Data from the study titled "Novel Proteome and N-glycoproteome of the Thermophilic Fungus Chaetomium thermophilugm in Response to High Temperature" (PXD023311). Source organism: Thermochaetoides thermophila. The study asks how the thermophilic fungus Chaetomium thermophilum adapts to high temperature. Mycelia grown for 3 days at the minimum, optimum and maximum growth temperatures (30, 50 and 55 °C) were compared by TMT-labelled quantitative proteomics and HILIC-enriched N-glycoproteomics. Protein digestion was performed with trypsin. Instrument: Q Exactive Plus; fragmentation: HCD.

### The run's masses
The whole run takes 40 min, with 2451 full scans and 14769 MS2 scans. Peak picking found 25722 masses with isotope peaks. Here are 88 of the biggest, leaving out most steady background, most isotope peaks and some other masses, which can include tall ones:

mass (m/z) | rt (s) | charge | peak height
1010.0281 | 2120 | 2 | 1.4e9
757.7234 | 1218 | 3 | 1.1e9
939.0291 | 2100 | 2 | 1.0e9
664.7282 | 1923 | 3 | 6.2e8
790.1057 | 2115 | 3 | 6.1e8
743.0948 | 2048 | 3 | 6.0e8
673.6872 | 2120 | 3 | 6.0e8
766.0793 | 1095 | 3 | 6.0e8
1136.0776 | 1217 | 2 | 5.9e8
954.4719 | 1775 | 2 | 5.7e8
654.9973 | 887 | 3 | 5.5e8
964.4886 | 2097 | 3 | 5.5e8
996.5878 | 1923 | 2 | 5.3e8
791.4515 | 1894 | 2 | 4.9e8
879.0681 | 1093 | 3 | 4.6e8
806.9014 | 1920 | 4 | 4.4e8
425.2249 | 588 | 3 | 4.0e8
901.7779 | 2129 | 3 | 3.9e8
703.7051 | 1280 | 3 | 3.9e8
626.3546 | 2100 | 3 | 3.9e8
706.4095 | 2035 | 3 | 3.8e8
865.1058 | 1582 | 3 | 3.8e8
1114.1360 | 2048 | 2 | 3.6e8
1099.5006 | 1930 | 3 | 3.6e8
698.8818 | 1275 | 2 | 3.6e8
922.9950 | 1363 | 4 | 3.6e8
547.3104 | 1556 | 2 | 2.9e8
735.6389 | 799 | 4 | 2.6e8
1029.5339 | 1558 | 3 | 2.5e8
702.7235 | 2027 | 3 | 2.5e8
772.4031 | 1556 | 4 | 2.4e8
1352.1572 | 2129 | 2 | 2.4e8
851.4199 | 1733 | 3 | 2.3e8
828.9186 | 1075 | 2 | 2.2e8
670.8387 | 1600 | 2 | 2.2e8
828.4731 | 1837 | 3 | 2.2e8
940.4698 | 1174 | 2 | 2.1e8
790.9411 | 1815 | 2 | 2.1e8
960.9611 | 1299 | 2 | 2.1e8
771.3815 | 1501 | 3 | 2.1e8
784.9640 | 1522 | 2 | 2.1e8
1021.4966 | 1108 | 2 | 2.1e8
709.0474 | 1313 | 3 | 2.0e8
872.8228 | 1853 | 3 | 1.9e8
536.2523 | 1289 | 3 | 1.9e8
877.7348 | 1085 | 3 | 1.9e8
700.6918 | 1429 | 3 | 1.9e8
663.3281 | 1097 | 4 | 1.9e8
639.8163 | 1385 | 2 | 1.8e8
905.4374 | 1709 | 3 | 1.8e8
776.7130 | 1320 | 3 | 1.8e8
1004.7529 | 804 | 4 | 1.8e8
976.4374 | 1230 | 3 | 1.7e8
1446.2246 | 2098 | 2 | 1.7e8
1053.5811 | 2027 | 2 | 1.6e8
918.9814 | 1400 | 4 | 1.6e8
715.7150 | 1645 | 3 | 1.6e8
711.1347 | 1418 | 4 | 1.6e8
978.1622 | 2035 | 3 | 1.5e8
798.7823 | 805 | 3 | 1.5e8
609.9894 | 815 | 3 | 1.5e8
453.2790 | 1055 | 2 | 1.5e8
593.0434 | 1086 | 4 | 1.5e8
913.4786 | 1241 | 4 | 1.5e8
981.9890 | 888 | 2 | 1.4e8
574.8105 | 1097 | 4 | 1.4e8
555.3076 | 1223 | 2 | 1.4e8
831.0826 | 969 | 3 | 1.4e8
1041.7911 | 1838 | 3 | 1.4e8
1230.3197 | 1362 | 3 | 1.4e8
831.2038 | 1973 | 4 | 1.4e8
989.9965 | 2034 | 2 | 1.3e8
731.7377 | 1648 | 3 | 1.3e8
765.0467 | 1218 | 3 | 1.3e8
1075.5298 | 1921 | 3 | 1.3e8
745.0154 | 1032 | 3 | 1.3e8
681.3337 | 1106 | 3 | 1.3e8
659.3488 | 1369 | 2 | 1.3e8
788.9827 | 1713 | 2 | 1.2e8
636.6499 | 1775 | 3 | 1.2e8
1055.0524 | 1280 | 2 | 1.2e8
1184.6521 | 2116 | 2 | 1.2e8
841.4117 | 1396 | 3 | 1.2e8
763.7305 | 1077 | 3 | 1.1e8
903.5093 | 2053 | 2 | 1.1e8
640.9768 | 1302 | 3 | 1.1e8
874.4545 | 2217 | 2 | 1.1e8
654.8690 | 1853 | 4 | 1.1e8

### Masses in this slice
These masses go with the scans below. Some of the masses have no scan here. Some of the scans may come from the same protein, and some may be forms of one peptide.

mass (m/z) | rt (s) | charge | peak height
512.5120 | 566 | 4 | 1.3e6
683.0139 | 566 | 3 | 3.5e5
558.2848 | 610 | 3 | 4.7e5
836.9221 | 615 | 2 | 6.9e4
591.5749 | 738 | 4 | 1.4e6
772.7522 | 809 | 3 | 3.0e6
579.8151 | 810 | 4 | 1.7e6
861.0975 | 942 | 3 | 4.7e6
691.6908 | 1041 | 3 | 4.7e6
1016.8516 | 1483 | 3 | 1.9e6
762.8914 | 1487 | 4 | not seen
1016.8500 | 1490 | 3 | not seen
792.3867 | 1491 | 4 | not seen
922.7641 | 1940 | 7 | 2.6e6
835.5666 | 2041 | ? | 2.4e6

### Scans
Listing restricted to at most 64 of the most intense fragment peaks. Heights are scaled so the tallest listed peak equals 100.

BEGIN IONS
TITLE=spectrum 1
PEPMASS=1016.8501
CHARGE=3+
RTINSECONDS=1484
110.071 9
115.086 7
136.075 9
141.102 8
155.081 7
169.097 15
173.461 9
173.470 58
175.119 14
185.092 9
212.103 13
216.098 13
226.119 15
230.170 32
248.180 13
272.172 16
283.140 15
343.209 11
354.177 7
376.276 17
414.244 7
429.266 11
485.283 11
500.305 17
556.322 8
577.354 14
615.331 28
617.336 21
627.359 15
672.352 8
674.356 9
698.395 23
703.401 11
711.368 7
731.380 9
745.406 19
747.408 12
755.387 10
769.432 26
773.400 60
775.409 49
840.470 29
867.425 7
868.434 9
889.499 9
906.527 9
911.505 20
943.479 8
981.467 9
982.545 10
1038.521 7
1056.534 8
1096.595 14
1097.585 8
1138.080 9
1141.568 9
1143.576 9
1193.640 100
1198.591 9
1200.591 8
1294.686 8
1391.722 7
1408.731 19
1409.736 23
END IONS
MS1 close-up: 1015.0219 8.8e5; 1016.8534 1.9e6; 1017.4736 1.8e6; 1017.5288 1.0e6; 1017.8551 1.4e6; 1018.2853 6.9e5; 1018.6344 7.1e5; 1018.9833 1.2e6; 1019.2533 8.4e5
Interpreted peaks: y1+ 175.119; y2+ 272.172; y3+ 343.209; y4+ 414.244; y5+ 485.283; y6+ 556.322; y7+ 627.359; y8+ 698.395; y9+ 769.432; y10+ 840.470; y11+ 911.505; y12+ 982.545; y13+ 1096.595; y14+ 1193.640; y15+ 1294.686; y16+ 1408.731; y26++ 1138.080; b3+ 429.266; b4+ 500.305; b5+ 615.331; b6+ 672.352; b7+ 773.400; b11+ 1141.568; b12+ 1198.591; y20-NH3++ 868.434; b7-H2O+ 755.387; a7+ 745.406; int AP-CO 141.102; int GP 155.081; int AP 169.097; int PS 185.092; int PN 212.103; int NT 216.098; int PNA 283.140; int PNAA 354.177; cleaved tag 230.170; y16+ 13C 1409.736
Assignment: (tmt)-AGAAN(deam)GTPPSSGPSSGINTPNAAAAAAAAAAPR isolated at M+1
Match probability: 0.90
From: Putative SCP160 protein (CTHT_0044100, G0S906, Chaetomium thermophilum)

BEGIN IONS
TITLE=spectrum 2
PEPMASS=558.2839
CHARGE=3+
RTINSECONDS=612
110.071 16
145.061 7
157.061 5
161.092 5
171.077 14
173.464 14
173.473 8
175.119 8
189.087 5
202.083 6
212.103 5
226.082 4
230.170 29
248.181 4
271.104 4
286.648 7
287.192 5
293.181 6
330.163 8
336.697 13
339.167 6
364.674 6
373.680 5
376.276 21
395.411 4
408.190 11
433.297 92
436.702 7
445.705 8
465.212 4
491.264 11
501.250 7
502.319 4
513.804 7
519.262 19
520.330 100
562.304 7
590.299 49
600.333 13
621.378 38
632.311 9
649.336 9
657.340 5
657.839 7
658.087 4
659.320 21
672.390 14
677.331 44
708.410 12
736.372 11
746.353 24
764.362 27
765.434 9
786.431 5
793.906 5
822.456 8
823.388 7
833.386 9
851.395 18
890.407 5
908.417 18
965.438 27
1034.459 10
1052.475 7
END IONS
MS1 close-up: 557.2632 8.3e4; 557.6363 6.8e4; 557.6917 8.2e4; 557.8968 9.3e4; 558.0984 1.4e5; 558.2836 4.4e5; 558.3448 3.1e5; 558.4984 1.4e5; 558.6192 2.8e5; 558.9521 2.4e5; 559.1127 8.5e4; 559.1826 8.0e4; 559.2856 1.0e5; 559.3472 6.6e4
Interpreted peaks: y1+ 376.276; y2+ 433.297; y3+ 520.330; y4+ 621.378; y5+ 708.410; y6+ 765.434; y7+ 822.456; b3+ 519.262; b4+ 590.299; b5+ 677.331; b6+ 764.362; b7+ 851.395; b8+ 908.417; b9+ 965.438; b10+ 1052.475; y3-H2O+ 502.319; b3-H2O+ 501.250; b5-H2O+ 659.320; b6-H2O+ 746.353; b7-H2O+ 833.386; b8-H2O+ 890.407; b10-H2O+ 1034.459; a3+ 491.264; a4+ 562.304; a5+ 649.336; a6+ 736.372; int SG 145.061; int ST-CO 161.092; int ST-H2O 171.077; int ST 189.087; int SGG 202.083; cleaved tag 230.170
Assignment: (tmt)-DSSASSSGGSTSGK(tmt)
Match probability: 0.99
From: Chromatin modification-related protein (CTHT_0006750, G0RYH9, Chaetomium thermophilum)

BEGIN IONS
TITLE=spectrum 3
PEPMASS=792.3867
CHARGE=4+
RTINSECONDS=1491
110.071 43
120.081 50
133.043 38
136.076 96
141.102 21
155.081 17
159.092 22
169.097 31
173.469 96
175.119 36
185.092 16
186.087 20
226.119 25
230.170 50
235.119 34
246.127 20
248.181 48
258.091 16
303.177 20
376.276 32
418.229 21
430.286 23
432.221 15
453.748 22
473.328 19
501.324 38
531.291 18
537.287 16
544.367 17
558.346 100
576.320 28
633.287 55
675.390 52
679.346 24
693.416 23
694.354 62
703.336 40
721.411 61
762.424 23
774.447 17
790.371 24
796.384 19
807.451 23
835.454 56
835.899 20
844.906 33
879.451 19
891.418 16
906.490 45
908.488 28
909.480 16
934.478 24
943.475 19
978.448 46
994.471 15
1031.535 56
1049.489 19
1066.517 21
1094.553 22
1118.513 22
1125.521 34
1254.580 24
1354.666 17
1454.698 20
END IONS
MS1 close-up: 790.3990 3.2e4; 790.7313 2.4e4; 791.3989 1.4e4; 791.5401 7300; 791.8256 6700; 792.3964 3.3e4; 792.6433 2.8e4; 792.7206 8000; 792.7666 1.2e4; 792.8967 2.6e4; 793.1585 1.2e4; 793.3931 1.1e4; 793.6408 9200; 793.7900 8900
Interpreted peaks: y1+ 175.119; y2+ 303.177; y3+ 432.221; y4+ 531.291; y5+ 694.354; y7+ 908.488; y9+ 1094.553; y10+ 1254.580; y12+ 1454.698; y13++ 796.384; y14++ 844.906; y17++ 994.471; b2+ 430.286; b3+ 501.324; b4+ 558.346; b5+ 721.411; b6+ 835.454; b7+ 906.490; b8+ 1066.517; y14-H2O++ 835.899; b8-NH3+ 1049.489; a3+ 473.328; a5+ 693.416; int NA 186.087; int PH 235.119; imm(H) 110.071; imm(C(cam)) 133.043; imm(Y) 136.076; cleaved tag 230.170
Assignment: (tmt)-TVAGYNAC(cam)INANPHTVC(cam)GETIYVEQR
Match probability: 0.99
From: Uncharacterized protein (CTHT_0025970, G0S697, Chaetomium thermophilum)

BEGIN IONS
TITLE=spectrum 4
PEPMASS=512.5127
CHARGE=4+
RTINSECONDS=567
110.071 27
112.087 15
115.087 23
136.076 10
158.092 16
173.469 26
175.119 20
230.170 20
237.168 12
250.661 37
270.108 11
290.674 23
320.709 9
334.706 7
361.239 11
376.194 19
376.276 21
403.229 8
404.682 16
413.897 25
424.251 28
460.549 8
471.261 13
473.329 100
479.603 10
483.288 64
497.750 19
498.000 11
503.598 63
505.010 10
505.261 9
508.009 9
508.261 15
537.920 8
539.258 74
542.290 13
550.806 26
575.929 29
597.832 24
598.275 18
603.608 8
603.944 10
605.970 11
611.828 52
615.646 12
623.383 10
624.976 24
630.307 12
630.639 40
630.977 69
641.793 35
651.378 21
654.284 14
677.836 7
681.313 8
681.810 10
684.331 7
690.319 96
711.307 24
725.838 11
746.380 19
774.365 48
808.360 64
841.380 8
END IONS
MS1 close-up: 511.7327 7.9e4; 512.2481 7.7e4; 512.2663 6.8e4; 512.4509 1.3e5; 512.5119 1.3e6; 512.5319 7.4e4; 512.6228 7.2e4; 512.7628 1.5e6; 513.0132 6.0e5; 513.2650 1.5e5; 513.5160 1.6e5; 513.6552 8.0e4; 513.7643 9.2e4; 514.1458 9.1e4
Interpreted peaks: y1+ 175.119; y4+ 376.194; y5+ 539.258; y6+ 654.284; y7+ 711.307; y8+ 808.360; y8++ 404.682; y12++ 598.275; y13++ 641.793; y14++ 690.319; y14+++ 460.549; y15++ 725.838; y16++ 774.365; b3++ 250.661; b5++ 334.706; b10++ 542.290; b11+++ 413.897; b14+++ 503.598; b17+++ 605.970; b18+++ 624.976; y1-NH3+ 158.092; y14-H2O++ 681.313; y14-NH3++ 681.810; b3-NH3+ 483.288; b4-NH3++ 290.674; b5-NH3+ 651.378; b11-NH3++ 611.828; b14-NH3++ 746.380; p-H2O++++ 508.009; p-NH3++++ 508.261; int PGD 270.108; imm(R-NH3) 112.087; imm(Y) 136.076; cleaved tag 230.170
Assignment: (tmt)-GGRPAPSSSGRPGDYSGGR
Match probability: 0.99
From: Transcription elongation factor SPT5 (CTHT_0018030, G0S2P9, Chaetomium thermophilum)

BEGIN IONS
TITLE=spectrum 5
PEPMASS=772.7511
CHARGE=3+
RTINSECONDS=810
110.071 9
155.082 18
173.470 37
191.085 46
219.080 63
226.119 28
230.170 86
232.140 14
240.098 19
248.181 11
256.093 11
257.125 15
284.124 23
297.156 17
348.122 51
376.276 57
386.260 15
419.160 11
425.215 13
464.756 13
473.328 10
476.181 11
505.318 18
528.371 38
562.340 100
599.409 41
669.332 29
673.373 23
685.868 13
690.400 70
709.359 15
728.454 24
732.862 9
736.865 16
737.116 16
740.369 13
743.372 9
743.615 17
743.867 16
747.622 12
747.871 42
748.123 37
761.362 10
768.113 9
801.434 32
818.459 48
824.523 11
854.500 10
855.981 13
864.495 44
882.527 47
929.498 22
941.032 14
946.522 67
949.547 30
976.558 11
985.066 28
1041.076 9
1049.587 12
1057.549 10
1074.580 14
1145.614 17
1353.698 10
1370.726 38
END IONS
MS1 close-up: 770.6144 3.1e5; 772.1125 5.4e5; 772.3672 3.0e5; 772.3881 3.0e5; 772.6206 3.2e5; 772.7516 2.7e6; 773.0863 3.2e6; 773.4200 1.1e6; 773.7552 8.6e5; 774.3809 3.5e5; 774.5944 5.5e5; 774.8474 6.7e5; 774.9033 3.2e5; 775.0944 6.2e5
Interpreted peaks: y1+ 376.276; y2+ 505.318; y3+ 562.340; y4+ 690.400; y5+ 818.459; y7+ 1074.580; y8+ 1145.614; y11++ 864.495; y13++ 949.547; y14++ 985.066; y15++ 1049.587; b2+ 219.080; b3+ 348.122; b4+ 419.160; b5+ 476.181; b7+ 946.522; b11+ 1370.726; b11++ 685.868; y4-NH3+ 673.373; y5-NH3+ 801.434; y7-NH3+ 1057.549; y11-NH3++ 855.981; y13-NH3++ 941.032; y14-NH3++ 976.558; y15-NH3++ 1041.076; b2-CH4SO+ 155.082; b3-CH4SO+ 284.124; b7-CH4SO+ 882.527; b7-NH3+ 929.498; b7-H2O++ 464.756; b11-NH3+ 1353.698; a2+ 191.085; int PQ 226.119; int QQ 257.125; int PQA 297.156; int PQAQ 425.215; int GIK(tmt) 528.371; int AGIK(tmt) 599.409; cleaved tag 230.170
Assignment: M(ox)AEAGIK(tmt)PQAQQQQGEK(tmt)
Match probability: 0.99
From: Zinc finger domain-containing protein (CTHT_0018200, G0S2R6, Chaetomium thermophilum)

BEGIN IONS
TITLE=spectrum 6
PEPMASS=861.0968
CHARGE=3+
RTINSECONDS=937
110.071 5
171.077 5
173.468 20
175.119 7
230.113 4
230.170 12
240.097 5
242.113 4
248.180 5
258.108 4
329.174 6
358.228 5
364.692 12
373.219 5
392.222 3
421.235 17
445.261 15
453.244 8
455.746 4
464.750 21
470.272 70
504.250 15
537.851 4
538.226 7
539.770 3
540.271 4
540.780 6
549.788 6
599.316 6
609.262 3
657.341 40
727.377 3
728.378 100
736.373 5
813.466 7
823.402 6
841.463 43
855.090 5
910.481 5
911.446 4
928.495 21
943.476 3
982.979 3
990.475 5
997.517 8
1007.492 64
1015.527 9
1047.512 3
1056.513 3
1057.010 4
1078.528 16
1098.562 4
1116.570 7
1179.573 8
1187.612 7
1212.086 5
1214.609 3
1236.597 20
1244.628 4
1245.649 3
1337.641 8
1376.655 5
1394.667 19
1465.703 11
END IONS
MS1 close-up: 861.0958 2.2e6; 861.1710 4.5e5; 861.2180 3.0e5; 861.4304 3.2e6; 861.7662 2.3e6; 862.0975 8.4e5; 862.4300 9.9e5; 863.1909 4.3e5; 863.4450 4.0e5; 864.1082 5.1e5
Interpreted peaks: y1+ 175.119; y3+ 373.219; y4+ 470.272; y5+ 599.316; y6+ 736.373; y7+ 823.402; y9+ 1007.492; y9++ 504.250; y10+ 1078.528; y10++ 539.770; y11+ 1179.573; y12+ 1236.597; y13+ 1337.641; y14+ 1394.667; y15+ 1465.703; b2+ 358.228; b3+ 445.261; b5+ 657.341; b6+ 728.378; b7+ 841.463; b8+ 928.495; b9+ 1015.527; b10+ 1116.570; b11+ 1187.612; b12+ 1244.628; b21++ 1056.513; y4-NH3+ 453.244; y14-H2O+ 1376.655; b8-H2O+ 910.481; b9-H2O+ 997.517; b10-H2O+ 1098.562; b20-H2O++ 982.979; a7+ 813.466; p-H2O+++ 855.090; int TAG 230.113; int PSSHE 538.226; imm(H) 110.071; cleaved tag 230.170; y10++ 13C 540.271; b21++ 13C 1057.010
Assignment: (tmt)-GASPDAISSTAGTGTAPSSHEPPTR
Match probability: 0.99
From: Modin (CTHT_0021150, G0S8B5, Chaetomium thermophilum)

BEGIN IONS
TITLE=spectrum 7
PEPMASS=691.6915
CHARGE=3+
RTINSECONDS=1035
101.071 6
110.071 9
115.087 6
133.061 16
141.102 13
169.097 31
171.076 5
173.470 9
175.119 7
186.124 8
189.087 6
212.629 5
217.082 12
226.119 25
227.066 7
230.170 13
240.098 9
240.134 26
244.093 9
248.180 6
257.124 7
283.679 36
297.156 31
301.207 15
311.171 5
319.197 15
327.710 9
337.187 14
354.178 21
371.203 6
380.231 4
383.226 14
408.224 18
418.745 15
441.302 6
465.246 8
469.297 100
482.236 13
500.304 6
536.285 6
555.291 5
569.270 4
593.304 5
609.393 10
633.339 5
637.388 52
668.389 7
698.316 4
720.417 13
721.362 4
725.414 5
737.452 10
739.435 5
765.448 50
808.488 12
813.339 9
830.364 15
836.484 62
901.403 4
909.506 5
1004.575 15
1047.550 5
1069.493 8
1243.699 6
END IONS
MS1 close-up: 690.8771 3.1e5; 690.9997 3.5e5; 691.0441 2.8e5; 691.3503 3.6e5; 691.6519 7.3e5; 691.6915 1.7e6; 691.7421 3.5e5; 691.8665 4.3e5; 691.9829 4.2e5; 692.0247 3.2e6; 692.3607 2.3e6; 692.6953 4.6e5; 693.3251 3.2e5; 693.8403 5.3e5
Interpreted peaks: y1+ 133.061; y7+ 830.364; y8+ 901.403; y10+ 1069.493; b1+ 301.207; b3+ 469.297; b5+ 637.388; b6+ 765.448; b7+ 836.484; b9+ 1004.575; b12+ 1243.699; y2-H2O+ 244.093; y7-NH3+ 813.339; a3+ 441.302; a5+ 609.393; a6+ 737.452; a7+ 808.488; int PA-CO 141.102; int PA 169.097; int SE-CO 189.087; int SE 217.082; int PQ 226.119; int APA 240.134; int QQ 257.124; int PAQ 297.156; int APAA 311.171; int PAPA 337.187; int PQQ 354.178; int PAPAA 408.224; int PAPAQ 465.246; int PQQQ 482.236; int PAPAQA 536.285; int PQQQS 569.270; int PAAPQQ 593.304; int PQQQSE 698.316; imm(Q) 101.071; cleaved tag 230.170
Assignment: (tmt)-APAPAQAPAPAAPQQQSEN
Match probability: 0.99
From: Uncharacterized protein (CTHT_0025970, G0S697, Chaetomium thermophilum)

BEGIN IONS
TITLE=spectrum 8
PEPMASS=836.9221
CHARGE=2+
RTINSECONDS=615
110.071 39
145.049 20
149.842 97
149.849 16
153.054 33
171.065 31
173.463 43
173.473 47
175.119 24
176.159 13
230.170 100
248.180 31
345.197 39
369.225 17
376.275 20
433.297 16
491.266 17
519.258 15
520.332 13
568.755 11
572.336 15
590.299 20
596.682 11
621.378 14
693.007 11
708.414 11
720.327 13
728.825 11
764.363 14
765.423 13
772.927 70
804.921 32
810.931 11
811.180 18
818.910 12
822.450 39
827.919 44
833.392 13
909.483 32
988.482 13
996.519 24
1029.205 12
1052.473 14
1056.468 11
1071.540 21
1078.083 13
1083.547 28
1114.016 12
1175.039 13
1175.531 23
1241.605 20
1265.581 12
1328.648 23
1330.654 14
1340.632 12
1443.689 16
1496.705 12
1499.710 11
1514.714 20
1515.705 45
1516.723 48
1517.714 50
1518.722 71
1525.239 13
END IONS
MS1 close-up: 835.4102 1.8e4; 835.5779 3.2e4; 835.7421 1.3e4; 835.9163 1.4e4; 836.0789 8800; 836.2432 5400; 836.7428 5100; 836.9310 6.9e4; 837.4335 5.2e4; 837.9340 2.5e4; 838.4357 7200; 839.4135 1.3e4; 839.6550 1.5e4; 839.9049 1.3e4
The same neutral mass as scan 2, at another charge and at about the same time. The peaks in common include that scan's b10+, y1+, y2+, y3+, y4+, y5+, y6+ and y7+.
Interpreted peaks: y1+ 376.275; y2+ 433.297; y3+ 520.332; y4+ 621.378; y5+ 708.414; y6+ 765.423; y7+ 822.450; y8+ 909.483; y9+ 996.519; y10+ 1083.547; y12+ 1241.605; y13+ 1328.648; b1+ 345.197; b3+ 519.258; b4+ 590.299; b6+ 764.363; b10+ 1052.473; b7-H2O+ 833.392; a3+ 491.266; p-H2O++ 827.919; cleaved tag 230.170
Assignment: (tmt)-DSSASSSGGSTSGK(tmt)
Match probability: 0.99
From: Chromatin modification-related protein (CTHT_0006750, G0RYH9, Chaetomium thermophilum)

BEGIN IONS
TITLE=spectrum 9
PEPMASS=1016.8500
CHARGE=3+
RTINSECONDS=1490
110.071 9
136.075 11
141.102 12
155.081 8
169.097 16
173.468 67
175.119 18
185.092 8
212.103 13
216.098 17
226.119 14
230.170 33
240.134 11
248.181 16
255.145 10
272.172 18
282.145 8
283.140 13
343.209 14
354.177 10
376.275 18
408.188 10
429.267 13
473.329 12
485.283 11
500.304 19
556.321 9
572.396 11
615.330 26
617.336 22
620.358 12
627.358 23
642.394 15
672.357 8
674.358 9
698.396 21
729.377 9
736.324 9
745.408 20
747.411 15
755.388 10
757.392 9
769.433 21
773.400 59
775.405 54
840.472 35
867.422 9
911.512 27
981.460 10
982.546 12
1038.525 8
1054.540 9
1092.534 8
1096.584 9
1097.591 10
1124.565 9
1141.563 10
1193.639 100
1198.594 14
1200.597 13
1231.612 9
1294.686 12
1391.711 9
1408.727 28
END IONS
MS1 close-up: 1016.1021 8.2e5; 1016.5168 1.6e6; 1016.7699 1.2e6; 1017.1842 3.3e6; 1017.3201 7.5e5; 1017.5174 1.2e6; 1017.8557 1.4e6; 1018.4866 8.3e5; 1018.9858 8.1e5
Interpreted peaks: y1+ 175.119; y2+ 272.172; y3+ 343.209; y5+ 485.283; y6+ 556.321; y7+ 627.358; y8+ 698.396; y9+ 769.433; y10+ 840.472; y11+ 911.512; y12+ 982.546; y13+ 1096.584; y14+ 1193.639; y15+ 1294.686; y16+ 1408.727; b3+ 429.267; b4+ 500.304; b5+ 615.330; b6+ 672.357; b7+ 773.400; b10+ 1054.540; b11+ 1141.563; b12+ 1198.594; y2-NH3+ 255.145; y16-NH3+ 1391.711; b7-H2O+ 755.388; a7+ 745.408; int AP-CO 141.102; int GP 155.081; int AP 169.097; int PS 185.092; int PN 212.103; int NT 216.098; int AAP 240.134; int PPS 282.145; int PNA 283.140; int PNAA 354.177; cleaved tag 230.170; y13+ 13C 1097.591
Assignment: (tmt)-AGAAN(deam)GTPPSSGPSSGINTPNAAAAAAAAAAPR isolated at M+1
Match probability: 0.90
From: Putative SCP160 protein (CTHT_0044100, G0S906, Chaetomium thermophilum)

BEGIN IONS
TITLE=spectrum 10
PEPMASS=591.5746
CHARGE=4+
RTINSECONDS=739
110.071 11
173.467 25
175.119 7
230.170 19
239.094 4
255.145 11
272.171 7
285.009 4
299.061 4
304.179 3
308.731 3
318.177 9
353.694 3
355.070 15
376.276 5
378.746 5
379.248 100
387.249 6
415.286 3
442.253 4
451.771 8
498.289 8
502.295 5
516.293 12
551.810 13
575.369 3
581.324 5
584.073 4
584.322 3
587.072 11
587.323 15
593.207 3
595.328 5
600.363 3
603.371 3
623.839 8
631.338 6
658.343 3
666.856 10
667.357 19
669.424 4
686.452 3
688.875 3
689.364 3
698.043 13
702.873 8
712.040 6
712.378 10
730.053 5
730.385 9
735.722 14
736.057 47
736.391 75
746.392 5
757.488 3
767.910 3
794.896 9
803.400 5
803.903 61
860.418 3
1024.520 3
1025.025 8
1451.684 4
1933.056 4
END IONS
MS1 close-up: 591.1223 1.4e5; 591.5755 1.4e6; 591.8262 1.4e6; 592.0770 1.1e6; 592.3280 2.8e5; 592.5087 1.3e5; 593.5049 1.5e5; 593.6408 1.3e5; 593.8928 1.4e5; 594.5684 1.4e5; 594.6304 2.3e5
Interpreted peaks: y1+ 175.119; y2+ 272.171; y4+ 686.452; y5+ 757.488; y5++ 379.248; y11++ 631.338; y12++ 666.856; y15++ 860.418; b3++ 387.249; b4++ 451.771; b5++ 516.293; b6++ 551.810; b7++ 595.328; b8++ 623.839; b9++ 667.357; b10++ 702.873; b11++ 746.392; b12++ 803.903; b15+++ 698.043; y2-NH3+ 255.145; y4-NH3+ 669.424; b9-H2O++ 658.343; b12-H2O++ 794.896; p-H2O++++ 587.072; p-NH3++++ 587.323; int GK(tmt) 415.286; cleaved tag 230.170
Assignment: (tmt)-GK(tmt)EEEASGSASDAGK(tmt)PR
Match probability: 0.99
From: Putative SCP160 protein (CTHT_0044100, G0S906, Chaetomium thermophilum)

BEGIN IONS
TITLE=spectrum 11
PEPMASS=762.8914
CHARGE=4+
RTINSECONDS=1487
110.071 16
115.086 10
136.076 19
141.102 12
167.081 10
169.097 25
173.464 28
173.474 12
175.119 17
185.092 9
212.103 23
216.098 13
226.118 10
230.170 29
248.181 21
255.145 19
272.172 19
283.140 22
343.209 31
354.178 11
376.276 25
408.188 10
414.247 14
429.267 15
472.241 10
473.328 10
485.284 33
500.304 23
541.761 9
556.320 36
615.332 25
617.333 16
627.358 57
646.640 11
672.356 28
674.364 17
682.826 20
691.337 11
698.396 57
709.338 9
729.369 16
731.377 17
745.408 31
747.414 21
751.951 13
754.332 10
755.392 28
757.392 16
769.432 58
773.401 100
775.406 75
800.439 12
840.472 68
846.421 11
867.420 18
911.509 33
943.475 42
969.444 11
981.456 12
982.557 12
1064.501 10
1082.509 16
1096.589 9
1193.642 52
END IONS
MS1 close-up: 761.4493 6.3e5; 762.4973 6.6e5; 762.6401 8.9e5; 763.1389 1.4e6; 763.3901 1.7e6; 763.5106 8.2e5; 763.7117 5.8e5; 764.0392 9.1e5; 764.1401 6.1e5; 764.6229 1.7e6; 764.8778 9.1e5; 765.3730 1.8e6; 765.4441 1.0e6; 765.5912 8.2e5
Interpreted peaks: y1+ 175.119; y2+ 272.172; y3+ 343.209; y4+ 414.247; y5+ 485.284; y6+ 556.320; y7+ 627.358; y8+ 698.396; y9+ 769.432; y10+ 840.472; y11+ 911.509; y13+ 1096.589; y14+ 1193.642; b3+ 429.267; b4+ 500.304; b5+ 615.332; b6+ 672.356; b7+ 773.401; y2-NH3+ 255.145; b7-H2O+ 755.392; a7+ 745.408; int AP-CO 141.102; int PS-H2O 167.081; int AP 169.097; int PS 185.092; int PN 212.103; int NT 216.098; int PNA 283.140; int PNAA 354.178; cleaved tag 230.170
Assignment: (tmt)-AGAAN(deam)GTPPSSGPSSGINTPNAAAAAAAAAAPR isolated at M+1
Match probability: 0.85
From: Putative SCP160 protein (CTHT_0044100, G0S906, Chaetomium thermophilum)

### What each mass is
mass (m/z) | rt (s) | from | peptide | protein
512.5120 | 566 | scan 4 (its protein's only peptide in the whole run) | (tmt)-GGRPAPSSSGRPGDYSGGR | Transcription elongation factor SPT5 (G0S2P9) (rests on one peptide)
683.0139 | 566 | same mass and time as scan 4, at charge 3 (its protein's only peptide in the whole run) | (tmt)-GGRPAPSSSGRPGDYSGGR | Transcription elongation factor SPT5 (G0S2P9) (rests on one peptide)
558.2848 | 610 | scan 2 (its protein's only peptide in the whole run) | (tmt)-DSSASSSGGSTSGK(tmt) | Chromatin modification-related protein (G0RYH9) (rests on one peptide)
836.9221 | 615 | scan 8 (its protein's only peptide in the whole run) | (tmt)-DSSASSSGGSTSGK(tmt) | Chromatin modification-related protein (G0RYH9) (rests on one peptide)
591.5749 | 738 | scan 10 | (tmt)-GK(tmt)EEEASGSASDAGK(tmt)PR | Putative SCP160 protein (G0S906)
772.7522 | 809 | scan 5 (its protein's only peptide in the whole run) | M(ox)AEAGIK(tmt)PQAQQQQGEK(tmt) | Zinc finger domain-containing protein (G0S2R6) (rests on one peptide)
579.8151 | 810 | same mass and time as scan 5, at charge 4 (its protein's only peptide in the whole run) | M(ox)AEAGIK(tmt)PQAQQQQGEK(tmt) | Zinc finger domain-containing protein (G0S2R6) (rests on one peptide)
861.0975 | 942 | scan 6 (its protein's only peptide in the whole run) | (tmt)-GASPDAISSTAGTGTAPSSHEPPTR | Modin (G0S8B5) (rests on one peptide)
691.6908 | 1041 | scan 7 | (tmt)-APAPAQAPAPAAPQQQSEN | Uncharacterized protein (G0S697)
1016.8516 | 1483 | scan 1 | (tmt)-AGAAN(deam)GTPPSSGPSSGINTPNAAAAAAAAAAPR isolated at M+1 | Putative SCP160 protein (G0S906)
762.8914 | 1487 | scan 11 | (tmt)-AGAAN(deam)GTPPSSGPSSGINTPNAAAAAAAAAAPR isolated at M+1 | Putative SCP160 protein (G0S906)
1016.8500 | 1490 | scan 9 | (tmt)-AGAAN(deam)GTPPSSGPSSGINTPNAAAAAAAAAAPR isolated at M+1 | Putative SCP160 protein (G0S906)
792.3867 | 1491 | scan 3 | (tmt)-TVAGYNAC(cam)INANPHTVC(cam)GETIYVEQR | Uncharacterized protein (G0S697)
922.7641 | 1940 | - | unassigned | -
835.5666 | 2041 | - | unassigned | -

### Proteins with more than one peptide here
- Scans 1, 9, 10 and 11: 2 peptides of Putative SCP160 protein (CTHT_0044100, G0S906, Chaetomium thermophilum). These scans cover residues 95-127 and 809-825 of its 1279 residues.
- Scans 3 and 7: 2 peptides of Uncharacterized protein (CTHT_0025970, G0S697, Chaetomium thermophilum). These scans cover residues 344-362 and 444-469 of its 530 residues.